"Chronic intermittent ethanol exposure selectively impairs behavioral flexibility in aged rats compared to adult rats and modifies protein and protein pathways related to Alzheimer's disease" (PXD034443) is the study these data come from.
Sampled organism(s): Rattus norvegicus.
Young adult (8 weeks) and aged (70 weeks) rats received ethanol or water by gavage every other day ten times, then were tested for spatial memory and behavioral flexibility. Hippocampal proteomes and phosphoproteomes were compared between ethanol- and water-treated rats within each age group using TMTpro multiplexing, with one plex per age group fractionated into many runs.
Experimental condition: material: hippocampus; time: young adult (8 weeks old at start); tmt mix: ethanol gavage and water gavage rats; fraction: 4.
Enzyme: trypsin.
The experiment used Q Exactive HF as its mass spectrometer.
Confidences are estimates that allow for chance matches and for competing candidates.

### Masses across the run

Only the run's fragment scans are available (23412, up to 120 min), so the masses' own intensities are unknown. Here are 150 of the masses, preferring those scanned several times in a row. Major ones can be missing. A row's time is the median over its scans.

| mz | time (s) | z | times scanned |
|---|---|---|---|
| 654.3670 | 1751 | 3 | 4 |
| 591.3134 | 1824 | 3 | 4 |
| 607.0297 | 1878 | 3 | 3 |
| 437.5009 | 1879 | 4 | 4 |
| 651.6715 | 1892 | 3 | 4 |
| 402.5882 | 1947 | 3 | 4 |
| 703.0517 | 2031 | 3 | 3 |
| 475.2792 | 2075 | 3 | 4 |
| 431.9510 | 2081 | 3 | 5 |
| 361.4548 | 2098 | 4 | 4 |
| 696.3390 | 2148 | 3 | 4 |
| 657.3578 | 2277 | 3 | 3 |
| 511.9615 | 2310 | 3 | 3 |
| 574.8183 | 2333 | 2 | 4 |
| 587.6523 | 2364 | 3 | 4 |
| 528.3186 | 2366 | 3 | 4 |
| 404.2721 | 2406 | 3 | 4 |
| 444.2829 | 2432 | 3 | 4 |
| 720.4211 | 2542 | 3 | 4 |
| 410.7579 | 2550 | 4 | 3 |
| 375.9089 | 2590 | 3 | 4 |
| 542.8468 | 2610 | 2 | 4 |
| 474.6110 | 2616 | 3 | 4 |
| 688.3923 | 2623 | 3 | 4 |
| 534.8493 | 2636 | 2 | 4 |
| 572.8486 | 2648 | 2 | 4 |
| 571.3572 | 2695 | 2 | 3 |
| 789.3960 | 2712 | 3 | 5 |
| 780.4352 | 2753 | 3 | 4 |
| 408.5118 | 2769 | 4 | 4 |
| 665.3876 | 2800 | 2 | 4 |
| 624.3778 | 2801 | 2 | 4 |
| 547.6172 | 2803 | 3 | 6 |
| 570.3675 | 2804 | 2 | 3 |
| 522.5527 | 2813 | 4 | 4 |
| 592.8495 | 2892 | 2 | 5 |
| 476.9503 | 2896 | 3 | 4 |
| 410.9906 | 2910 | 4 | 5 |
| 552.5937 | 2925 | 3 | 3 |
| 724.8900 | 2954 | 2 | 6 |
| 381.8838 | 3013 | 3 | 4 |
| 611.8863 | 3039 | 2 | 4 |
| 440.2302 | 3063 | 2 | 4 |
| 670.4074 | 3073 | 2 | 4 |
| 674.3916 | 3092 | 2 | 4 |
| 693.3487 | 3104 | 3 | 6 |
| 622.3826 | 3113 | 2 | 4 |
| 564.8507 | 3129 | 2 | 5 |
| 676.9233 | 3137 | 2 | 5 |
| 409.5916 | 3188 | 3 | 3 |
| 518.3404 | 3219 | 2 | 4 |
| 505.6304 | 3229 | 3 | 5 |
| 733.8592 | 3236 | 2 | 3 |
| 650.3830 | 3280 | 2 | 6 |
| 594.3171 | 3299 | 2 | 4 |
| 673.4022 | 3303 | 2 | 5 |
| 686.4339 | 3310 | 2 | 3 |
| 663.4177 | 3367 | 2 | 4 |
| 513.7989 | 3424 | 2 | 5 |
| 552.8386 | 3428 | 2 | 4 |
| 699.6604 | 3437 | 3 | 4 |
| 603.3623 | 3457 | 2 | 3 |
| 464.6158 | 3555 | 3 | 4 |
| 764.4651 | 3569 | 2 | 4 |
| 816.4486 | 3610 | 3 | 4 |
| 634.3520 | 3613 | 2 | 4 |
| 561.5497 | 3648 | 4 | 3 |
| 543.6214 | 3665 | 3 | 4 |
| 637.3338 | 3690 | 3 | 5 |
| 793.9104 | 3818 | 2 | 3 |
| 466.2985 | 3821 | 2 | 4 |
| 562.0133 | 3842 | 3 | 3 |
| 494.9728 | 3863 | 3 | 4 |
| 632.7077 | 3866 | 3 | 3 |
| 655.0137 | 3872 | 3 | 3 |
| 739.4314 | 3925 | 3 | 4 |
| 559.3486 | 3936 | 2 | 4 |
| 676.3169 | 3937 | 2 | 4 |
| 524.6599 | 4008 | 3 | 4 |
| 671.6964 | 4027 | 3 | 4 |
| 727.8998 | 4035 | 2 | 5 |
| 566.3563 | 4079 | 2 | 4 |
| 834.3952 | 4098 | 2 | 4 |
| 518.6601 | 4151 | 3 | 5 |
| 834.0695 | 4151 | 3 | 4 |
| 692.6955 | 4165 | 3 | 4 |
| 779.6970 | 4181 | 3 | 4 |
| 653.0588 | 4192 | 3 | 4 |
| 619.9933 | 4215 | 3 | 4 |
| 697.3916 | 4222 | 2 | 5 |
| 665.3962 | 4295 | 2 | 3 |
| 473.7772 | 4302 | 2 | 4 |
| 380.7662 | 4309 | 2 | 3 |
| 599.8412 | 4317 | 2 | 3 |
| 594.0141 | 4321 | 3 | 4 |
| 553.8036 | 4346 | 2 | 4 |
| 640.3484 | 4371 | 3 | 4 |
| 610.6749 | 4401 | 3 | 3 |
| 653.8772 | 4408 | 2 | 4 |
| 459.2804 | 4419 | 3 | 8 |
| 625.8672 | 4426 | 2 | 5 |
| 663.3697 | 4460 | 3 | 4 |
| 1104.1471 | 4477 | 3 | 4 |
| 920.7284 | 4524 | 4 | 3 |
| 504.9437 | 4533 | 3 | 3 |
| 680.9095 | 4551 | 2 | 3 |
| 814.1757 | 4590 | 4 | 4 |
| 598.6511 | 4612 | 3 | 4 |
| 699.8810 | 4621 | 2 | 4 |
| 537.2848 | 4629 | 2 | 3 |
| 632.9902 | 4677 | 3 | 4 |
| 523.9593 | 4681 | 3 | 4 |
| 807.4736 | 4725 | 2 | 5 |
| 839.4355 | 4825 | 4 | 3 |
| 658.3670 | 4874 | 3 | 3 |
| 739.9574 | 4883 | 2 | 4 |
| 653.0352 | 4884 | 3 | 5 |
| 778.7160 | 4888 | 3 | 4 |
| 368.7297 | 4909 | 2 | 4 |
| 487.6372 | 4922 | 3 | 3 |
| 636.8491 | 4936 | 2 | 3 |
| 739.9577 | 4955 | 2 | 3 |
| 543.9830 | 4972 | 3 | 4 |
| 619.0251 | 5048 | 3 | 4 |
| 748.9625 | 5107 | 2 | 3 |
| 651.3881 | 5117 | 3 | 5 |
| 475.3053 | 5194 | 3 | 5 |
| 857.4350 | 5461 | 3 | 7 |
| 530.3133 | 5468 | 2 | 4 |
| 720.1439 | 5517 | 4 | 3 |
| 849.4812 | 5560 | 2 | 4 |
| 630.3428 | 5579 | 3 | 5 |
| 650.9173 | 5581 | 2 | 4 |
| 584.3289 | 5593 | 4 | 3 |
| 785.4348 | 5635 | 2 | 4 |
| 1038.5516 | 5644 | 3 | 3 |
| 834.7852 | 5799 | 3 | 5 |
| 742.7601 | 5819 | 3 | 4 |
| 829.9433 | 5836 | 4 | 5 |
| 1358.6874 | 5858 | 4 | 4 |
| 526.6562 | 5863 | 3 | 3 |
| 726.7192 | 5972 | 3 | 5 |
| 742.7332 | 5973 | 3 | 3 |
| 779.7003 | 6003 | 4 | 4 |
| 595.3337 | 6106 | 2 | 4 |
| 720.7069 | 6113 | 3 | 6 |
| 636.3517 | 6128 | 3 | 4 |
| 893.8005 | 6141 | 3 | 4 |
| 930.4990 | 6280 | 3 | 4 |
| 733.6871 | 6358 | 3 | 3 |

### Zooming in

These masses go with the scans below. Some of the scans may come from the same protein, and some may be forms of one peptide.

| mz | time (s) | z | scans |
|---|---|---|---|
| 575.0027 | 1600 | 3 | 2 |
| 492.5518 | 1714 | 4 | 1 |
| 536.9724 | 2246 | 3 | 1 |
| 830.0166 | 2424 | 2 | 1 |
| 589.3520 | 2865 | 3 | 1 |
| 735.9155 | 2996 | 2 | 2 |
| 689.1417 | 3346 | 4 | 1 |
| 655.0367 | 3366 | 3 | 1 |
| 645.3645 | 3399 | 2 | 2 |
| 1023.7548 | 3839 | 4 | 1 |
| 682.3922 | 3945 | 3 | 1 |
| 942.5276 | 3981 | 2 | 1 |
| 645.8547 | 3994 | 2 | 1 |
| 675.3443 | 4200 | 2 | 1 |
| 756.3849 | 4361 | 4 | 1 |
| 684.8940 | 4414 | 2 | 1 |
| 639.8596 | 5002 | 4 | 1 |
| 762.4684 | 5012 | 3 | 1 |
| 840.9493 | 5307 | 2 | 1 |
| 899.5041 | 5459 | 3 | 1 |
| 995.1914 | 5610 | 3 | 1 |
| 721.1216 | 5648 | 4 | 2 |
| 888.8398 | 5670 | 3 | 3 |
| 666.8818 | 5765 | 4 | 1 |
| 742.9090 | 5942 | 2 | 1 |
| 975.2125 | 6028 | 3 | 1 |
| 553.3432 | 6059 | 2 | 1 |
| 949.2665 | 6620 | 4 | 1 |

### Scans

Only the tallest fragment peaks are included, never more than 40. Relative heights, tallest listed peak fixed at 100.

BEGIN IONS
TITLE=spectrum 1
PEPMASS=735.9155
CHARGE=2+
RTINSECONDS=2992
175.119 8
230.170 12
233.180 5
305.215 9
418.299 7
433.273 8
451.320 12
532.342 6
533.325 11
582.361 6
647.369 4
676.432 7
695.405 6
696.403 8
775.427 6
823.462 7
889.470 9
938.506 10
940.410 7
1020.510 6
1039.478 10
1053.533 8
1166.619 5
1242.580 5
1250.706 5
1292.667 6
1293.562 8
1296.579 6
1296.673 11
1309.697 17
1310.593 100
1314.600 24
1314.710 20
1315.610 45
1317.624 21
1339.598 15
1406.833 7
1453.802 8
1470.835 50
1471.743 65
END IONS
Best match: [TMTpro]-LDNQNMK[TMTpro]
How sure: 90%
Protein: RB1-inducible coiled-coil protein 1 (Rb1cc1, D3ZHK4)
Fragment assignments:
- 305.215: cleaved tag
- 418.299: b1
- 451.320: y1
- 533.325: b2
- 582.361: y2
- 647.369: b3
- 696.403: y3
- 775.427: b4
- 889.470: b5
- 938.506: y5
- 1020.510: b6
- 1053.533: y6
Likely interfering peptide: [TMTpro]-QVYQQC[Carbamidomethyl]WR, charge 2, m/z 736.38; its peaks: y1 175.119, b2 532.342, b3 695.405, b4 823.462, y6 940.410, y7 1039.478

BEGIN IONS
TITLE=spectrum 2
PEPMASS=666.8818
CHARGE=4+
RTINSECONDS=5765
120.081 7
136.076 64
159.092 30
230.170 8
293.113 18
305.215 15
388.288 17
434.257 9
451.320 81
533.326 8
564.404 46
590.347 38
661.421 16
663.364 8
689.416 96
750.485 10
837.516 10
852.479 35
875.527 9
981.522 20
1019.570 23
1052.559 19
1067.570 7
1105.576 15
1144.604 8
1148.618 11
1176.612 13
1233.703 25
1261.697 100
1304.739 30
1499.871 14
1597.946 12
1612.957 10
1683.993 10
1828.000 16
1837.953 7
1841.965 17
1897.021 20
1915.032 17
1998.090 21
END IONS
Best match: [TMTpro]-EVGVYEALK[TMTpro]DDSWLK[TMTpro]
How sure: 99%
Protein: Malate dehydrogenase, cytoplasmic (Mdh1, O88989)
Fragment assignments:
- 136.076: imm Y
- 159.092: imm W
- 293.113: int YE
- 305.215: cleaved tag
- 434.257: b1
- 451.320: y1
- 533.326: b2
- 564.404: y2
- 590.347: b3
- 661.421: a4
- 663.364: int K[TMTpro]DD
- 689.416: b4
- 750.485: y3
- 837.516: y4
- 852.479: b5
- 981.522: b6
- 1052.559: b7
- 1067.570: y6
- 1499.871: y7
- 1597.946: b9
- 1612.957: y8
- 1683.993: y9
- 1828.000: b11
- 1897.021: b12-H2O
- 1915.032: b12

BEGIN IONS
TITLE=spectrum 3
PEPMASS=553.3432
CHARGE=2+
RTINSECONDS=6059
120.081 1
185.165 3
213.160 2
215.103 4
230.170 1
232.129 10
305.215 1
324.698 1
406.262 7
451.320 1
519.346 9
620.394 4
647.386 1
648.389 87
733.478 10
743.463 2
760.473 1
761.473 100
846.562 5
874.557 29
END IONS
Best match: [TMTpro]-TLELLVN
How sure: 98%
Protein: Plasma membrane calcium-transporting ATPase 2 (Atp2b2, P11506)
Fragment assignments:
- 185.165: int LV-CO
- 213.160: int LV
- 215.103: y2-NH3
- 232.129: y2
- 305.215: cleaved tag
- 406.262: b1
- 519.346: b2
- 620.394: a3
- 648.389: b3
- 733.478: a4
- 743.463: b4-H2O
- 761.473: b4
- 846.562: a5
- 874.557: b5

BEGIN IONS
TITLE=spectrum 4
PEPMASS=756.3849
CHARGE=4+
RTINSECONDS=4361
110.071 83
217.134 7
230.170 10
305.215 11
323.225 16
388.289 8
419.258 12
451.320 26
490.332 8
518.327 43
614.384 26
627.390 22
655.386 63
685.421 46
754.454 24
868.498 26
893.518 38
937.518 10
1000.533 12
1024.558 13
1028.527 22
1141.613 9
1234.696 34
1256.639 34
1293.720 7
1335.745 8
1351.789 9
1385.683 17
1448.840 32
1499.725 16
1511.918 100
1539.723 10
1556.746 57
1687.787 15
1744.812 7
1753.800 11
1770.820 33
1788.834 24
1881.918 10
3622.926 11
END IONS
Best match: [TMTpro]-NVHVNC[Carbamidomethyl]LDENGMTPLMHAAYK[TMTpro]
How sure: 99%
Protein: Ankyrin repeat and MYND domain containing 2 (Ankmy2, A0ABK0LW01)
Fragment assignments:
- 110.071: imm H
- 305.215: cleaved tag
- 419.258: b1
- 451.320: y1
- 490.332: a2
- 518.327: b2
- 614.384: y2
- 627.390: a3
- 655.386: b3
- 685.421: y3
- 754.454: b4
- 868.498: b5
- 893.518: y5
- 1000.533: a6
- 1024.558: y6
- 1028.527: b6
- 1141.613: b7
- 1234.696: y8
- 1256.639: b8
- 1335.745: y9
- 1385.683: b9
- 1499.725: b10
- 1539.723: b11-NH3
- 1556.746: b11
- 1687.787: b12
- 1770.820: b13-H2O
- 1788.834: b13
- 1881.918: y14

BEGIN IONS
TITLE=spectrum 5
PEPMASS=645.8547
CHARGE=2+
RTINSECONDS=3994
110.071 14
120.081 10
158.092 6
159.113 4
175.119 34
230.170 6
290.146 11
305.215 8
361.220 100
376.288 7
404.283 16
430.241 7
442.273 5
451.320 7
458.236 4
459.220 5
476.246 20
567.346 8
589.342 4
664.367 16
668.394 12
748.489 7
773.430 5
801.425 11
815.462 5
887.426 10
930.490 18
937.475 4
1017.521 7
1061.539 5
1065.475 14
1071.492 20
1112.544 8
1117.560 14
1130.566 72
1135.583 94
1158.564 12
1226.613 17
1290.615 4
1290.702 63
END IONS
Best match: [TMTpro]-VYTFN[Deamidated]SVR
How sure: 99%
Protein: Plasma membrane calcium-transporting ATPase 2 (Atp2b2, P11506) (or a close relative)
Fragment assignments:
- 120.081: imm F
- 158.092: y1-NH3
- 175.119: y1
- 305.215: cleaved tag
- 361.220: y3
- 376.288: a1
- 404.283: b1
- 458.236: y4-H2O
- 459.220: y4-NH3
- 476.246: y4
- 567.346: b2
- 668.394: b3
- 815.462: b4
- 887.426: y7
- 930.490: b5
- 1017.521: b6
- 1290.702: parent

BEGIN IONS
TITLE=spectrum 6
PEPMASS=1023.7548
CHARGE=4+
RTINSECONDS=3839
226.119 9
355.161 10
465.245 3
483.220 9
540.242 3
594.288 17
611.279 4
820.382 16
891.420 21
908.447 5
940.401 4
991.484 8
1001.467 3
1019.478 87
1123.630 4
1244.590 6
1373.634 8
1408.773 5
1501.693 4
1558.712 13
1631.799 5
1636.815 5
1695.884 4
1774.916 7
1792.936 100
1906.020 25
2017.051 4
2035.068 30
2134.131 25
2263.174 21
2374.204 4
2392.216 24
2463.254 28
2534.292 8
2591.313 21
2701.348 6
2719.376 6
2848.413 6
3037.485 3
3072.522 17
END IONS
Best match: [TMTpro]-C[Carbamidomethyl]EPEAQPQEQGAAEEVELPGTEERPVSSSQSK[TMTpro]
How sure: 99%
Protein: Rho GTPase activating protein 32 (Arhgap32, A0ABK0LN08)
Fragment assignments:
- 226.119: int QP
- 355.161: int PQE
- 465.245: b1
- 483.220: int QPQE
- 540.242: int PQEQG
- 594.288: b2
- 611.279: int PQEQGA
- 820.382: b4
- 891.420: b5
- 991.484: a6
- 1001.467: b6-H2O
- 1019.478: b6
- 1123.630: y8
- 1244.590: b8
- 1373.634: b9
- 1408.773: y10
- 1501.693: b10
- 1558.712: b11
- 1636.815: y28²⁺
- 1695.884: y13
- 1774.916: y14-H2O
- 1792.936: y14
- 1906.020: y15
- 2017.051: y16-H2O
- 2035.068: y16
- 2134.131: y17
- 2263.174: y18
- 2374.204: y19-H2O
- 2392.216: y19
- 2463.254: y20
- 2534.292: y21
- 2591.313: y22
- 2701.348: y23-H2O
- 2719.376: y23
- 2848.413: y24

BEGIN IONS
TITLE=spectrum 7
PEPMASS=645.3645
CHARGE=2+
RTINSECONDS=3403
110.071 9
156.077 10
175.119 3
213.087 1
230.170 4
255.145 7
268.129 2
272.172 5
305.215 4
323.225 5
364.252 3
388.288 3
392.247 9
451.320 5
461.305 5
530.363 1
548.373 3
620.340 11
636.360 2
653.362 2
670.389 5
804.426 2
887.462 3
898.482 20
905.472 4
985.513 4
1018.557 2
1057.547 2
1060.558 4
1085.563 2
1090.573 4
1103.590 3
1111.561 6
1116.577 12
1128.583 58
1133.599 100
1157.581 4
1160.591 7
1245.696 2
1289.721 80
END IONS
Best match: [TMTpro]-SPMPSTLPR
How sure: 99%
Protein: Rho GTPase activating protein 32 (Arhgap32, A0ABK0LN08)
Fragment assignments:
- 175.119: y1
- 255.145: y2-NH3
- 272.172: y2
- 305.215: cleaved tag
- 364.252: a1
- 392.247: b1
- 461.305: a2
- 620.340: b3
- 636.360: parent-H2O²⁺
- 653.362: y6-NH3
- 670.389: y6
- 804.426: b5
- 887.462: b6-H2O
- 898.482: y8
- 905.472: b6
- 1018.557: b7
- 1289.721: parent

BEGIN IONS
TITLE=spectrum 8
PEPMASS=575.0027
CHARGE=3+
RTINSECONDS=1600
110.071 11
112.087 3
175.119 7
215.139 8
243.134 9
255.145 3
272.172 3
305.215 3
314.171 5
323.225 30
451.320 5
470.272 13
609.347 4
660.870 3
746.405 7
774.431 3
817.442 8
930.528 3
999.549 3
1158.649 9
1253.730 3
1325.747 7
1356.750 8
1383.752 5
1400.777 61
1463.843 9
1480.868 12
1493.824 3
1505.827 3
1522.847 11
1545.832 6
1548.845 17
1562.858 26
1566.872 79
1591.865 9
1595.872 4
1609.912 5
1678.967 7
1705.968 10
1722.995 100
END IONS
Best match: [TMTpro]-LEAASLAHRPTPR
How sure: 90%
Protein: Isoform 2 of Elongation factor 1-delta (Eef1d, Q68FR9-2) (or a close relative)
Fragment assignments:
- 110.071: imm H
- 112.087: imm R-NH3
- 175.119: y1
- 255.145: y2-NH3
- 272.172: y2
- 305.215: cleaved tag
- 470.272: y4
- 609.347: y5-NH3
- 746.405: y6-NH3
- 817.442: y7-NH3
- 930.528: y8-NH3
- 1158.649: y11-H2O
- 1253.730: b9
- 1722.995: parent

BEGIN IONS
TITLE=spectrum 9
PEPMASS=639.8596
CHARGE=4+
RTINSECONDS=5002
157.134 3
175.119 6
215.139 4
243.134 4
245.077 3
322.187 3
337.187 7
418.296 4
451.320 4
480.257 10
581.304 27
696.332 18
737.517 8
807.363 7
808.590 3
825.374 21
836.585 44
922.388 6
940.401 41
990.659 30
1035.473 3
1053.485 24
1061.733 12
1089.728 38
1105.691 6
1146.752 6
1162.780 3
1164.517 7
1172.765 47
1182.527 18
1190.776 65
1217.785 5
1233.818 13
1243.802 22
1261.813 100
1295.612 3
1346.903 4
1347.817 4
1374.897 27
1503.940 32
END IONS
Best match: [TMTpro]-K[TMTpro]VPGVTAIELDEDTGTFR
How sure: 99%
Protein: RNA-binding protein FXR1 (Fxr1, Q5XI81)
Fragment assignments:
- 175.119: y1
- 215.139: int IE-CO
- 243.134: int IE
- 245.077: int DE
- 322.187: y2
- 480.257: y4
- 581.304: y5
- 696.332: y6
- 737.517: b1
- 807.363: y7-H2O
- 808.590: a2
- 825.374: y7
- 836.585: b2
- 922.388: y8-H2O
- 940.401: y8
- 990.659: b4
- 1035.473: y9-H2O
- 1053.485: y9
- 1061.733: a5
- 1089.728: b5
- 1162.780: a6
- 1164.517: y10-H2O
- 1172.765: b6-H2O
- 1182.527: y10
- 1190.776: b6
- 1233.818: a7
- 1243.802: b7-H2O
- 1261.813: b7
- 1295.612: y11
- 1346.903: a8
- 1374.897: b8
- 1503.940: b9

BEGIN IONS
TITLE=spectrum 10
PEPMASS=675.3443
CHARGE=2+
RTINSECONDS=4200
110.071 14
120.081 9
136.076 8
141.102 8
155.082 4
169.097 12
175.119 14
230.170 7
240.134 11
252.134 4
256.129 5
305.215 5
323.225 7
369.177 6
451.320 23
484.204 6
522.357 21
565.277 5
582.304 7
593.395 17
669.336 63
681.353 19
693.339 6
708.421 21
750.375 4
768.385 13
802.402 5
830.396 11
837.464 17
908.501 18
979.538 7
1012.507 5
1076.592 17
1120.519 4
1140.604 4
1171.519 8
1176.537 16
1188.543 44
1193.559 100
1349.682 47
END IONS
Best match: [TMTpro]-GGFDSPFYR
How sure: 99%
Protein: Hamartin (Tsc1, Q9Z136)
Fragment assignments:
- 120.081: imm F
- 136.076: imm Y
- 175.119: y1
- 305.215: cleaved tag
- 565.277: y4-NH3
- 582.304: y4
- 669.336: y5
- 681.353: b4
- 750.375: b5-H2O
- 768.385: b5
- 1012.507: b7
- 1349.682: parent

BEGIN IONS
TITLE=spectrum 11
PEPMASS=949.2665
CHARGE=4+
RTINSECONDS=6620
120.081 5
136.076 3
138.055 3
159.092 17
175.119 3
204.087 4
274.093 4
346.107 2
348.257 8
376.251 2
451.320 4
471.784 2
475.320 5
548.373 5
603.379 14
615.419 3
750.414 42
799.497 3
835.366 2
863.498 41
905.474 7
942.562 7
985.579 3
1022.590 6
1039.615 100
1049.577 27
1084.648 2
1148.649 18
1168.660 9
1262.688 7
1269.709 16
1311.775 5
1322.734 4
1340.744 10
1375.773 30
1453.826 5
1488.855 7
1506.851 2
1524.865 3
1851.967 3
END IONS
Best match: [TMTpro]-AVQM[Oxidation]LWVNLIM[Oxidation]DTFASLALATEPPTETLLLR
How sure: 99%
Protein: Plasma membrane calcium-transporting ATPase 2 (Atp2b2, P11506)
Fragment assignments:
- 120.081: imm F
- 159.092: imm W
- 175.119: y1
- 348.257: a1
- 376.251: b1
- 471.784: y8²⁺
- 475.320: b2
- 603.379: b3
- 615.419: y5
- 750.414: b4
- 799.497: b5-CH4SO
- 863.498: b5
- 942.562: y8
- 985.579: b6-CH4SO
- 1039.615: y9
- 1049.577: b6
- 1084.648: b7-CH4SO
- 1148.649: b7
- 1168.660: y10
- 1262.688: b8
- 1269.709: y11
- 1311.775: b9-CH4SO
- 1322.734: y12-H2O
- 1340.744: y12
- 1375.773: b9
- 1453.826: y13
- 1488.855: b10
- 1506.851: y14-H2O
- 1524.865: y14
- 1851.967: b13

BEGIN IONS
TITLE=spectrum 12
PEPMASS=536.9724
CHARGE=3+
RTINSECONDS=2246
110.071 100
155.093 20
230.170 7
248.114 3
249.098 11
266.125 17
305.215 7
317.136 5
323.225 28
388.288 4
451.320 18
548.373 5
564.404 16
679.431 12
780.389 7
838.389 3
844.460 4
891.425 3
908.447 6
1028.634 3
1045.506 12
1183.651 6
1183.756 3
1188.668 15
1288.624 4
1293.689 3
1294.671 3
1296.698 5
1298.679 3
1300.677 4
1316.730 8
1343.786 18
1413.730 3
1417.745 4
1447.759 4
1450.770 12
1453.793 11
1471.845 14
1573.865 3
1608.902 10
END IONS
Best match: [TMTpro]-HQC[Carbamidomethyl]SIDLK[TMTpro]
How sure: 90%
Protein: Protein DDI1 homolog 1 (Ddi1, A0JPP7)
Fragment assignments:
- 110.071: imm H
- 305.215: cleaved tag
- 451.320: y1
- 564.404: y2
- 679.431: y3
- 1045.506: b6
- 1608.902: parent

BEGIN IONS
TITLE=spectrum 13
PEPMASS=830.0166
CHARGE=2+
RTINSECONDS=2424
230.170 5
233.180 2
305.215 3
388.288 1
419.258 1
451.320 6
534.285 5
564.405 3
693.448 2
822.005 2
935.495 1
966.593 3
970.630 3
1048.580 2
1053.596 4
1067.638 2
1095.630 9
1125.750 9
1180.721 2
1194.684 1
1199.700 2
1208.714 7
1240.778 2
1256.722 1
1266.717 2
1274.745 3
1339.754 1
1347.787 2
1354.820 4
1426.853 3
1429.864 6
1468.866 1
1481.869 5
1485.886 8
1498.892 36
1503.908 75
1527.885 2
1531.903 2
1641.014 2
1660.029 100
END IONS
Best match: [TMTpro]-GGDK[TMTpro]ELK[TMTpro]
How sure: 90%
Protein: Isoform 7 of SH3 and multiple ankyrin repeat domains protein 2 (Shank2, Q9QX74-7)
Fragment assignments:
- 305.215: cleaved tag
- 419.258: b2
- 451.320: y1
- 534.285: b3
- 564.405: y2
- 693.448: y3
- 966.593: b4
- 1067.638: a5
- 1095.630: b5
- 1125.750: y4
- 1180.721: a6
- 1208.714: b6
- 1240.778: y5

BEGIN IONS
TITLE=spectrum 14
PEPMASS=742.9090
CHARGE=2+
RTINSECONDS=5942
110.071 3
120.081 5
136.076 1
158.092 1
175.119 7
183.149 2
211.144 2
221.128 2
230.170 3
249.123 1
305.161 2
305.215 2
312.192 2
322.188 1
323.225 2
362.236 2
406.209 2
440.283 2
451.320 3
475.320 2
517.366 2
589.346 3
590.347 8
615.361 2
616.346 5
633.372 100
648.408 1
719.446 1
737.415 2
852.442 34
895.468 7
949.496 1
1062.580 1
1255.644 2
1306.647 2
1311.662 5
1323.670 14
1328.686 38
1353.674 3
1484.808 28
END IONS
Best match: [TMTpro]-GLDFDPLTFR
How sure: 99%
Protein: a variant or close relative of Rho GTPase activating protein 32 (Arhgap32, A0ABK0LN08)
Fragment assignments:
- 120.081: imm F
- 158.092: y1-NH3
- 175.119: y1
- 183.149: int PL-CO
- 211.144: int PL
- 221.128: int TF-CO
- 249.123: int TF
- 305.161: y2-NH3
- 305.215: cleaved tag
- 312.192: int PLT
- 322.188: y2
- 362.236: b1
- 406.209: y3-NH3
- 475.320: b2
- 590.347: b3
- 615.361: y5-H2O
- 616.346: y5-NH3
- 633.372: y5
- 737.415: b4
- 852.442: b5
- 895.468: y7
- 949.496: b6
- 1062.580: b7
- 1484.808: parent

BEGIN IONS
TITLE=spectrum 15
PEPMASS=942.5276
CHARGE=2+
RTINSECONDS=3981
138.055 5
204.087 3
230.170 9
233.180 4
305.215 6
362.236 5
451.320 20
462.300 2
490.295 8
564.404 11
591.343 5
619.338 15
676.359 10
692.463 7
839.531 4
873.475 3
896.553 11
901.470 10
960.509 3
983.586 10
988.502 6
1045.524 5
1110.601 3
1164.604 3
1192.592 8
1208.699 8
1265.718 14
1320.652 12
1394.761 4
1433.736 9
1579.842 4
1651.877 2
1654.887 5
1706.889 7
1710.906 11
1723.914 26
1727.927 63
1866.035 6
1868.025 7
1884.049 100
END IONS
Best match: [TMTpro]-GQEGPQSGFQLK[TMTpro]
How sure: 99%
Protein: Ankyrin 3 (Ank3, A0ABK0M8U1)
Fragment assignments:
- 305.215: cleaved tag
- 362.236: b1
- 451.320: y1
- 462.300: a2
- 490.295: b2
- 564.404: y2
- 591.343: a3
- 619.338: b3
- 676.359: b4
- 692.463: y3
- 839.531: y4
- 873.475: a6
- 896.553: y5
- 901.470: b6
- 960.509: a7
- 983.586: y6
- 988.502: b7
- 1045.524: b8
- 1164.604: a9
- 1192.592: b9
- 1208.699: y8
- 1265.718: y9
- 1320.652: b10
- 1394.761: y10
- 1433.736: b11
- 1884.049: parent

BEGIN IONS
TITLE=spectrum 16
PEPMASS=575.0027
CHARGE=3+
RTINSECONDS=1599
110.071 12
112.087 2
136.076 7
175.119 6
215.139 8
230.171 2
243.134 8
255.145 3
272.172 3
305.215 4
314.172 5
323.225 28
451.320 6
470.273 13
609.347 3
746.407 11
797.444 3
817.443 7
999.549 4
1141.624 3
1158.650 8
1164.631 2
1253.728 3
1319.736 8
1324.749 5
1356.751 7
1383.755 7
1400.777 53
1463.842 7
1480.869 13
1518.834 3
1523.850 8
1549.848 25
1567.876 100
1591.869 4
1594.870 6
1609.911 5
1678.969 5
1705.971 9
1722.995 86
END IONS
The same precursor as scan 8 and at about the same time. Recurring here: scan 8's b9, y1, y2 and y4.
Best match: [TMTpro]-LEAASLAHRPTPR
How sure: 90%
Protein: Isoform 2 of Elongation factor 1-delta (Eef1d, Q68FR9-2) (or a close relative)
Fragment assignments:
- 110.071: imm H
- 112.087: imm R-NH3
- 175.119: y1
- 255.145: y2-NH3
- 272.172: y2
- 305.215: cleaved tag
- 470.273: y4
- 609.347: y5-NH3
- 746.407: y6-NH3
- 817.443: y7-NH3
- 1158.650: y11-H2O
- 1253.728: b9
- 1722.995: parent

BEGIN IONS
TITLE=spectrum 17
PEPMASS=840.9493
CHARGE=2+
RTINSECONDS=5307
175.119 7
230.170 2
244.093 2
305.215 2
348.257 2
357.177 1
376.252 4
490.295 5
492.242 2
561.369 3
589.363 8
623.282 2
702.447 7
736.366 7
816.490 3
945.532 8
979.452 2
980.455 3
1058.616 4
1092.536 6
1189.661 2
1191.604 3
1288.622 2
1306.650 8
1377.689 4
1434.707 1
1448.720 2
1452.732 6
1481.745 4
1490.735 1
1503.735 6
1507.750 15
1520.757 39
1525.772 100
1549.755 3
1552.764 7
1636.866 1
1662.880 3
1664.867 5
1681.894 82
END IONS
Best match: [TMTpro]-ANVINEIMSTER
How sure: 99%
Protein: Rho guanine nucleotide exchange factor 9 (Arhgef9, Q9QX73)
Fragment assignments:
- 175.119: y1
- 305.215: cleaved tag
- 348.257: a1
- 357.177: int INE
- 376.252: b1
- 490.295: b2
- 492.242: y4
- 561.369: a3
- 589.363: b3
- 623.282: y5
- 702.447: b4
- 736.366: y6
- 816.490: b5
- 945.532: b6
- 979.452: y8
- 1058.616: b7
- 1092.536: y9
- 1189.661: b8
- 1191.604: y10
- 1288.622: y11-NH3

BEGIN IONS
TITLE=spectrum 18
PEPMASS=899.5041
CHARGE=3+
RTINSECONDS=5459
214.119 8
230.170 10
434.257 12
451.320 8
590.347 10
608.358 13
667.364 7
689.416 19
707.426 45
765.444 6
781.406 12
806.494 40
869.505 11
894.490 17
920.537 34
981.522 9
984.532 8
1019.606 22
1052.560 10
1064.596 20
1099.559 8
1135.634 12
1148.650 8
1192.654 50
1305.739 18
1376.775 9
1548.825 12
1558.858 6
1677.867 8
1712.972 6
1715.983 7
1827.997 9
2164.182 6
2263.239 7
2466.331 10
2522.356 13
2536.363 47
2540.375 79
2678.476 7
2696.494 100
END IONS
Against scan 2, this peptide measures about 31.99 Da heavier. Recurring here: scan 2's b1, b3, b4, b6, b7, b11 and y1. Moved by the same mass: scan 2's y4 to 869.505, y6 to 1099.559, y9 to 1715.983.
Best match: [TMTpro]-EVGVYEALK[TMTpro]DDSW[Dioxidation]LK[TMTpro]
How sure: 85%
Protein: Malate dehydrogenase, cytoplasmic (Mdh1, O88989)
Fragment assignments:
- 434.257: b1
- 451.320: y1
- 590.347: b3
- 689.416: b4
- 765.444: y3-NH3
- 869.505: y4
- 981.522: b6
- 984.532: y5
- 1052.560: b7
- 1099.559: y6
- 1712.972: b10
- 1715.983: y9
- 1827.997: b11
- 2164.182: y13
- 2263.239: y14
- 2696.494: parent

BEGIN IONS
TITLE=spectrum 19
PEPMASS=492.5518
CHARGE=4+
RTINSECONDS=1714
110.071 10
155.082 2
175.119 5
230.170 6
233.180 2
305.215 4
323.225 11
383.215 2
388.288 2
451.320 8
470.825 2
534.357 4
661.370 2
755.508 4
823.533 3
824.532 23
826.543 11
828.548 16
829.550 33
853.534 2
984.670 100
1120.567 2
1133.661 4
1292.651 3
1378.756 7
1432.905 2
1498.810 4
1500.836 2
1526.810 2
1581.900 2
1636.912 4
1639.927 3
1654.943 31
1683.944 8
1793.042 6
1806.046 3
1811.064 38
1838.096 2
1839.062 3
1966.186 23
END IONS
Best match: [TMTpro]-ELHEDK[TMTpro]K[TMTpro]R
How sure: 60%
Protein: GRIP1-associated protein 1 (Gripap1, Q9JHZ4), if the peptide is right
Fragment assignments:
- 110.071: imm H
- 175.119: y1
- 305.215: cleaved tag
- 1793.042: b7

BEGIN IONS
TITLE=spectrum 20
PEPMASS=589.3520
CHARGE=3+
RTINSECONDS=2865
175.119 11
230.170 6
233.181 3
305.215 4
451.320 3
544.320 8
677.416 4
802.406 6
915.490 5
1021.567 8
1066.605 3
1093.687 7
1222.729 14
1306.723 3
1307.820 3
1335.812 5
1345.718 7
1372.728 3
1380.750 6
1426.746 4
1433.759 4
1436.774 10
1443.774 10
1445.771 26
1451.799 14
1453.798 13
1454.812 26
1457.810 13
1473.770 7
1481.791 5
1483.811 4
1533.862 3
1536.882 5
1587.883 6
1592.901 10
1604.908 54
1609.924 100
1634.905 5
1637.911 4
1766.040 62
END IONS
Best match: [TMTpro]-NK[TMTpro]IEELQQR
How sure: 90%
Protein: GRIP1-associated protein 1 (Gripap1, Q9JHZ4)
Fragment assignments:
- 175.119: y1
- 305.215: cleaved tag
- 544.320: y4
- 802.406: y6
- 915.490: y7
- 1093.687: b4
- 1222.729: b5
- 1307.820: a6
- 1335.812: b6
- 1766.040: parent

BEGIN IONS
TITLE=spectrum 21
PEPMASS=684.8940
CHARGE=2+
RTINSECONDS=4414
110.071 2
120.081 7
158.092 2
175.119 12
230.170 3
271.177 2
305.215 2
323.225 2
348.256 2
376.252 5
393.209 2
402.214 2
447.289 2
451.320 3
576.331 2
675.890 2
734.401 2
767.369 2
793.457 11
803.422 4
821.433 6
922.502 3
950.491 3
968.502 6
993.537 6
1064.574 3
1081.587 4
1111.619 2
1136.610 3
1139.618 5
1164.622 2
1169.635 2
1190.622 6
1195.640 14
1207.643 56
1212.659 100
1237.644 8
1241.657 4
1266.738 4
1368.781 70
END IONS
Best match: [TMTpro]-AAEGTSFLLR
How sure: 99%
Protein: Metal transporter (Cnnm1, A0A8I6G7K3)
Fragment assignments:
- 120.081: imm F
- 158.092: y1-NH3
- 175.119: y1
- 271.177: y2-NH3
- 305.215: cleaved tag
- 348.256: a1
- 376.252: b1
- 447.289: b2
- 576.331: b3
- 675.890: parent-H2O²⁺
- 734.401: b5
- 793.457: y7
- 803.422: b6-H2O
- 821.433: b6
- 922.502: y8
- 950.491: b7-H2O
- 968.502: b7
- 993.537: y9
- 1081.587: b8
- 1368.781: parent

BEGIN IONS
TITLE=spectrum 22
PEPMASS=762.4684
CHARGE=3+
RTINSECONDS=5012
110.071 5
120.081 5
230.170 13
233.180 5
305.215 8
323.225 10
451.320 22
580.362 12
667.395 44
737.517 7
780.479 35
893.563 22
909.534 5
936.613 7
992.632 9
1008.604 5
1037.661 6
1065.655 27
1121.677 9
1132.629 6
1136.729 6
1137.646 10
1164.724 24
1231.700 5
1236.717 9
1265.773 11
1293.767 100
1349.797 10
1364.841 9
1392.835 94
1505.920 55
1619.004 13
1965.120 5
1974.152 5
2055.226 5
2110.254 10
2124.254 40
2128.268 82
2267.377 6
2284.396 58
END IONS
Best match: [TMTpro]-K[TMTpro]AQEVEVLLSEK[TMTpro]
How sure: 99%
Protein: GRIP1-associated protein 1 (Gripap1, Q9JHZ4)
Fragment assignments:
- 305.215: cleaved tag
- 451.320: y1
- 580.362: y2
- 667.395: y3
- 737.517: b1
- 780.479: y4
- 893.563: y5
- 909.534: b11-NH3²⁺
- 936.613: b3
- 992.632: y6
- 1037.661: a4
- 1065.655: b4
- 1121.677: y7
- 1136.729: a5
- 1164.724: b5
- 1265.773: a6
- 1293.767: b6
- 1349.797: y9
- 1364.841: a7
- 1392.835: b7
- 1505.920: b8
- 1619.004: b9

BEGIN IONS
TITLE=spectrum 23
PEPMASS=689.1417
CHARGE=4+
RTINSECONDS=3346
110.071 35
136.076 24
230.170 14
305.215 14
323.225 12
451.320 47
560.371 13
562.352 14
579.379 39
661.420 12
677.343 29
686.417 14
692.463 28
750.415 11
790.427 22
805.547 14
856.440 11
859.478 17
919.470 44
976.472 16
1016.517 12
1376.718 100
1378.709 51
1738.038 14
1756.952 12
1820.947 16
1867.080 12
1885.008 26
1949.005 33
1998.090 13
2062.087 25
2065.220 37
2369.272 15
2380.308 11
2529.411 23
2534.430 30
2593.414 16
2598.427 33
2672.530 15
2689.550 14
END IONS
Best match: [TMTpro]-LAM[Oxidation]NHEQDK[TMTpro]EQLIQK[TMTpro]
How sure: 99%
Protein: RB1-inducible coiled-coil protein 1 (Rb1cc1, D3ZHK4)
Fragment assignments:
- 110.071: imm H
- 305.215: cleaved tag
- 451.320: y1
- 562.352: y2-NH3
- 579.379: y2
- 686.417: b4-CH4SO
- 692.463: y3
- 750.415: b4
- 805.547: y4
- 1016.517: b6
- 1738.038: y9
- 1756.952: b10-CH4SO
- 1820.947: b10
- 1867.080: y10
- 1885.008: b11-CH4SO
- 1949.005: b11
- 1998.090: b12-CH4SO
- 2062.087: b12

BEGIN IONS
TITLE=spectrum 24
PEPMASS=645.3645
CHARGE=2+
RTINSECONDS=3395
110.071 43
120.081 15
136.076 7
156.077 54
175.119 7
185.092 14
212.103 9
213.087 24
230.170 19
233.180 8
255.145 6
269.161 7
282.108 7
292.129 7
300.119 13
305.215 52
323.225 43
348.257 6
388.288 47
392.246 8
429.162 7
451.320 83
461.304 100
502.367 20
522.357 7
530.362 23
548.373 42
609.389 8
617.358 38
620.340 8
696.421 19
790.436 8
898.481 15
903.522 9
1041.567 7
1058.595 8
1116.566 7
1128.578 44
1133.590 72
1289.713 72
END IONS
Same precursor as scan 7 and at about the same time. The peaks in common include scan 7's b1, b3, y1 and y8.
Best match: [TMTpro]-SPMPSTLPR
How sure: 90%
Protein: Rho GTPase activating protein 32 (Arhgap32, A0ABK0LN08)
Fragment assignments:
- 175.119: y1
- 255.145: y2-NH3
- 305.215: cleaved tag
- 392.246: b1
- 461.304: a2
- 620.340: b3
- 898.481: y8
- 1289.713: parent

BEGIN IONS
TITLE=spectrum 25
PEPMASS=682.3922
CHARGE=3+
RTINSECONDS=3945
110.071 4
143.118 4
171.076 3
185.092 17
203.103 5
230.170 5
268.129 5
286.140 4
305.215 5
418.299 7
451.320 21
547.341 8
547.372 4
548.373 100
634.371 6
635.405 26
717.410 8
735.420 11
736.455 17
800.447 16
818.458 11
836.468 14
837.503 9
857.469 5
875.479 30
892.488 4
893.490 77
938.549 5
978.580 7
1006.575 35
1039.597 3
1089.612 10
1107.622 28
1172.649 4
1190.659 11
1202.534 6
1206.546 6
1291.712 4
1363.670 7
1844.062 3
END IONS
Best match: [TMTpro]-IESTTGITTTTSPK[TMTpro]
How sure: 99%
Protein: RB1-inducible coiled-coil protein 1 (Rb1cc1, D3ZHK4)
Fragment assignments:
- 185.092: int SP
- 203.103: int TT
- 268.129: int TSP-H2O
- 286.140: int TSP
- 305.215: cleaved tag
- 418.299: b1
- 451.320: y1
- 547.341: b2
- 548.373: y2
- 634.371: b3
- 635.405: y3
- 717.410: b4-H2O
- 735.420: b4
- 736.455: y4
- 818.458: b5-H2O
- 836.468: b5
- 837.503: y5
- 875.479: b6-H2O
- 893.490: b6
- 938.549: y6
- 978.580: a7
- 1006.575: b7
- 1039.597: y7
- 1089.612: b8-H2O
- 1107.622: b8
- 1190.659: b9-H2O
- 1291.712: b10-H2O

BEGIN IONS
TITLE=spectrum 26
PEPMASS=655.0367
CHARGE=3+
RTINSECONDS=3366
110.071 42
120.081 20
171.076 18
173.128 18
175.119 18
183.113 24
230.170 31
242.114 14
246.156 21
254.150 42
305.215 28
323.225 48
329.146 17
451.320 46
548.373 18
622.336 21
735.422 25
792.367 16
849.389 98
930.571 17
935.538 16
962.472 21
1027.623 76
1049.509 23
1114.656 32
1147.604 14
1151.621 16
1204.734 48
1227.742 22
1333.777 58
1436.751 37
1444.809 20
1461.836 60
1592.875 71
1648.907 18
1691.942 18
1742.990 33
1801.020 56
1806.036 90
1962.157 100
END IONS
Best match: ISAVMQEGAASLTRPK[TMTpro]
How sure: 90%
Protein: Rho GTPase activating protein 32 (Arhgap32, A0ABK0LN08)
Fragment assignments:
- 173.128: a2
- 183.113: b2-H2O
- 254.150: b3-H2O
- 305.215: cleaved tag
- 329.146: int EGAA
- 451.320: y1
- 548.373: y2
- 1204.734: y9
- 1333.777: y10
- 1444.809: y11-NH3
- 1461.836: y11
- 1592.875: y12
- 1691.942: y13

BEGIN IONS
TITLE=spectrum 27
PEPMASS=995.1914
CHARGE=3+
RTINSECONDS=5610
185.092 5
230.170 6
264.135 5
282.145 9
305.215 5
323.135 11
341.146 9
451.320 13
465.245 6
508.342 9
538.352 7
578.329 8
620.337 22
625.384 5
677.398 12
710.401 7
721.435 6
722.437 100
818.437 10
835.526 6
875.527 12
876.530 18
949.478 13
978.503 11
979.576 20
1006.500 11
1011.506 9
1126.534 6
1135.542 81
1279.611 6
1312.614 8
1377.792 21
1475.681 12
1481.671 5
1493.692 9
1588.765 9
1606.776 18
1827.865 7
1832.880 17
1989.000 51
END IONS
Best match: [TMTpro]-WEPTMGEPSSSIPTTVGSLPSSK[TMTpro]
How sure: 99%
Protein: Hamartin (Tsc1, Q9Z136)
Fragment assignments:
- 185.092: int PS
- 305.215: cleaved tag
- 451.320: y1
- 538.352: y2
- 620.337: b2
- 625.384: y3
- 722.437: y4
- 818.437: b4
- 835.526: y5
- 949.478: b5
- 978.503: a6
- 979.576: y7
- 1006.500: b6
- 1135.542: b7
- 1377.792: y11
- 1475.681: b11-H2O
- 1493.692: b11
- 1588.765: b12-H2O
- 1606.776: b12

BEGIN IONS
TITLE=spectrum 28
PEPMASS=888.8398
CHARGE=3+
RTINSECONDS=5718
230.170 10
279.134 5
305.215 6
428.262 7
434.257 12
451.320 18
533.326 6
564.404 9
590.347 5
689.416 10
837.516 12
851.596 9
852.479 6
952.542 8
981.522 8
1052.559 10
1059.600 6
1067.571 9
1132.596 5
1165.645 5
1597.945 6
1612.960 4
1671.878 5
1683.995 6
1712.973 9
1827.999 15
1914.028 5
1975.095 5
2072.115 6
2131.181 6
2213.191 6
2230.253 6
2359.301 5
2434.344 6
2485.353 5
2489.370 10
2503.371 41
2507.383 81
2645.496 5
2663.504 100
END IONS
Same neutral mass as scan 2, in a different charge state. Recurring here: scan 2's b9, b11, y1, y2, y4, y6, y8 and y9.
Best match: [TMTpro]-EVGVYEALK[TMTpro]DDSWLK[TMTpro]
How sure: 99%
Protein: Malate dehydrogenase, cytoplasmic (Mdh1, O88989)
Fragment assignments:
- 305.215: cleaved tag
- 434.257: b1
- 451.320: y1
- 533.326: b2
- 564.404: y2
- 590.347: b3
- 689.416: b4
- 837.516: y4
- 852.479: b5
- 952.542: y5
- 981.522: b6
- 1052.559: b7
- 1067.571: y6
- 1165.645: b8
- 1597.945: b9
- 1612.960: y8
- 1683.995: y9
- 1712.973: b10
- 1827.999: b11

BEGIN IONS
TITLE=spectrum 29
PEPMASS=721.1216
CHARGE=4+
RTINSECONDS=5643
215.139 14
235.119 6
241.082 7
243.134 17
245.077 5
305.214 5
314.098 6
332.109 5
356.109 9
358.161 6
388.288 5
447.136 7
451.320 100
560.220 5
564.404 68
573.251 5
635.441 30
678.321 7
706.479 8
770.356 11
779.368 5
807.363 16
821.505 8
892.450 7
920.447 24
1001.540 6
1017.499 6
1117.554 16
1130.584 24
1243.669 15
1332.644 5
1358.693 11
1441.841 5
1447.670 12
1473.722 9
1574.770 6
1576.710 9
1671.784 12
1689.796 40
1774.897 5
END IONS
Best match: IEDSQPHIPLIDDTDLEEDAALK[TMTpro]
How sure: 99%
Protein: Plasma membrane calcium-transporting ATPase 2 (Atp2b2, P11506)
Fragment assignments:
- 215.139: a2
- 235.119: int PH
- 243.134: b2
- 245.077: int ED
- 305.214: cleaved tag
- 314.098: int EDS-H2O
- 332.109: int EDS
- 358.161: b3
- 447.136: int DDTD
- 451.320: y1
- 564.404: y2
- 573.251: b5
- 635.441: y3
- 706.479: y4
- 779.368: b14-NH3²⁺
- 807.363: b7
- 821.505: y5
- 892.450: a8
- 920.447: b8
- 1017.499: b9
- 1130.584: b10
- 1243.669: b11
- 1358.693: b12
- 1473.722: b13
- 1574.770: b14
- 1671.784: b15-H2O
- 1689.796: b15

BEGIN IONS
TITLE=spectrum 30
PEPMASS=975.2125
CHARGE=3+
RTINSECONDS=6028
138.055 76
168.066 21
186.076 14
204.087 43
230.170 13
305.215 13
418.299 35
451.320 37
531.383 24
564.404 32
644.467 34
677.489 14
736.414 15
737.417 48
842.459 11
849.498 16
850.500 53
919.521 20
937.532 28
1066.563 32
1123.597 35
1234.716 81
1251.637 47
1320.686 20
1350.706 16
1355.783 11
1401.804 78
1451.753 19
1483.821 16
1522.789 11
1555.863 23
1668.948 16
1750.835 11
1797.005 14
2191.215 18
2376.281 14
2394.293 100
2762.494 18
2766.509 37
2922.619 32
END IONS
Best match: [TMTpro]-LNFEK[TMTpro]DEAIQTALDEFK[TMTpro]
How sure: 90%
Protein: RB1-inducible coiled-coil protein 1 (Rb1cc1, D3ZHK4)
Fragment assignments:
- 305.215: cleaved tag
- 418.299: b1
- 451.320: y1
- 842.459: y4
- 937.532: y5-H2O
- 1355.783: b6
- 1555.863: b8
- 1668.948: b9
- 1797.005: b10

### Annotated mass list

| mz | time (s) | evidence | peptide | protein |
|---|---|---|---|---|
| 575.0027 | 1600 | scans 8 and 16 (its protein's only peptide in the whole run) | [TMTpro]-LEAASLAHRPTPR | Eef1d (or a close relative) (rests on one peptide) |
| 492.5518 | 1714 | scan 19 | [TMTpro]-ELHEDK[TMTpro]K[TMTpro]R (uncertain) | Gripap1, if the peptide is right |
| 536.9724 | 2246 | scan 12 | [TMTpro]-HQC[Carbamidomethyl]SIDLK[TMTpro] | Ddi1 |
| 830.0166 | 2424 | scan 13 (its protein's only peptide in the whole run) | [TMTpro]-GGDK[TMTpro]ELK[TMTpro] | Shank2 (rests on one peptide) |
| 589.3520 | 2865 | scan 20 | [TMTpro]-NK[TMTpro]IEELQQR | Gripap1 |
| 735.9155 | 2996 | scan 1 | [TMTpro]-LDNQNMK[TMTpro] | Rb1cc1 |
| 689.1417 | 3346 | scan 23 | [TMTpro]-LAM[Oxidation]NHEQDK[TMTpro]EQLIQK[TMTpro] | Rb1cc1 |
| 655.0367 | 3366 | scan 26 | ISAVMQEGAASLTRPK[TMTpro] | Arhgap32 |
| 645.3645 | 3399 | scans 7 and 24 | [TMTpro]-SPMPSTLPR | Arhgap32 |
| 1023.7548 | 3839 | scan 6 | [TMTpro]-C[Carbamidomethyl]EPEAQPQEQGAAEEVELPGTEERPVSSSQSK[TMTpro] | Arhgap32 |
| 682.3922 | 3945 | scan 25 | [TMTpro]-IESTTGITTTTSPK[TMTpro] | Rb1cc1 |
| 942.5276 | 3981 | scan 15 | [TMTpro]-GQEGPQSGFQLK[TMTpro] | Ank3 |
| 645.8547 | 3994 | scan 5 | [TMTpro]-VYTFN[Deamidated]SVR | Atp2b2 (or a close relative) |
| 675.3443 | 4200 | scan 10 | [TMTpro]-GGFDSPFYR | Tsc1 |
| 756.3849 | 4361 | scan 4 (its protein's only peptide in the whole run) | [TMTpro]-NVHVNC[Carbamidomethyl]LDENGMTPLMHAAYK[TMTpro] | Ankmy2 (rests on one peptide) |
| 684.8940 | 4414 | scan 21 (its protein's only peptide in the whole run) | [TMTpro]-AAEGTSFLLR | Cnnm1 (rests on one peptide) |
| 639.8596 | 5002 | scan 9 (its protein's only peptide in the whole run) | [TMTpro]-K[TMTpro]VPGVTAIELDEDTGTFR | Fxr1 (rests on one peptide) |
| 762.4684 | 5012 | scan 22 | [TMTpro]-K[TMTpro]AQEVEVLLSEK[TMTpro] | Gripap1 |
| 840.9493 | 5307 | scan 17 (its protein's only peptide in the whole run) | [TMTpro]-ANVINEIMSTER | Arhgef9 (rests on one peptide) |
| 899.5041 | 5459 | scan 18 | [TMTpro]-EVGVYEALK[TMTpro]DDSW[Dioxidation]LK[TMTpro] | Mdh1 |
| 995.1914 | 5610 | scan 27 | [TMTpro]-WEPTMGEPSSSIPTTVGSLPSSK[TMTpro] | Tsc1 |
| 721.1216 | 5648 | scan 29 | IEDSQPHIPLIDDTDLEEDAALK[TMTpro] | Atp2b2 |
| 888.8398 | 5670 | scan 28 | [TMTpro]-EVGVYEALK[TMTpro]DDSWLK[TMTpro] | Mdh1 |
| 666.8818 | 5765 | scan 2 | [TMTpro]-EVGVYEALK[TMTpro]DDSWLK[TMTpro] | Mdh1 |
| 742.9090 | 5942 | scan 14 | [TMTpro]-GLDFDPLTFR | a variant or close relative of Arhgap32 |
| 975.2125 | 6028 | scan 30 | [TMTpro]-LNFEK[TMTpro]DEAIQTALDEFK[TMTpro] | Rb1cc1 |
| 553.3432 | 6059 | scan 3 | [TMTpro]-TLELLVN | Atp2b2 |
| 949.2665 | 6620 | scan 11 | [TMTpro]-AVQM[Oxidation]LWVNLIM[Oxidation]DTFASLALATEPPTETLLLR | Atp2b2 |

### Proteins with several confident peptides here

- Scans 1, 23, 25 and 30: 4 peptides of RB1-inducible coiled-coil protein 1 (Rb1cc1, D3ZHK4). These scans cover residues 353-359, 655-668 and 1215-1246 of its 1588 residues.
- Scans 3, 5, 11 and 29: 4 peptides of Plasma membrane calcium-transporting ATPase 2 (Atp2b2, P11506). These scans cover residues 534-540, 599-606, 907-937 and 1175-1197 of its 1243 residues. 1 of the peptides could also come from a close relative.
- Scans 6, 7, 14, 24 and 26: 4 peptides of Rho GTPase activating protein 32 (Arhgap32, A0ABK0LN08) or of its close relatives.
- Scans 10 and 27: 2 peptides of Hamartin (Tsc1, Q9Z136). These scans cover residues 501-509 and 1060-1082 of its 1163 residues.
- Scans 20 and 22: 2 peptides of GRIP1-associated protein 1 (Gripap1, Q9JHZ4). These scans cover residues 64-75 and 254-262 of its 837 residues. Scan 19 may belong here too.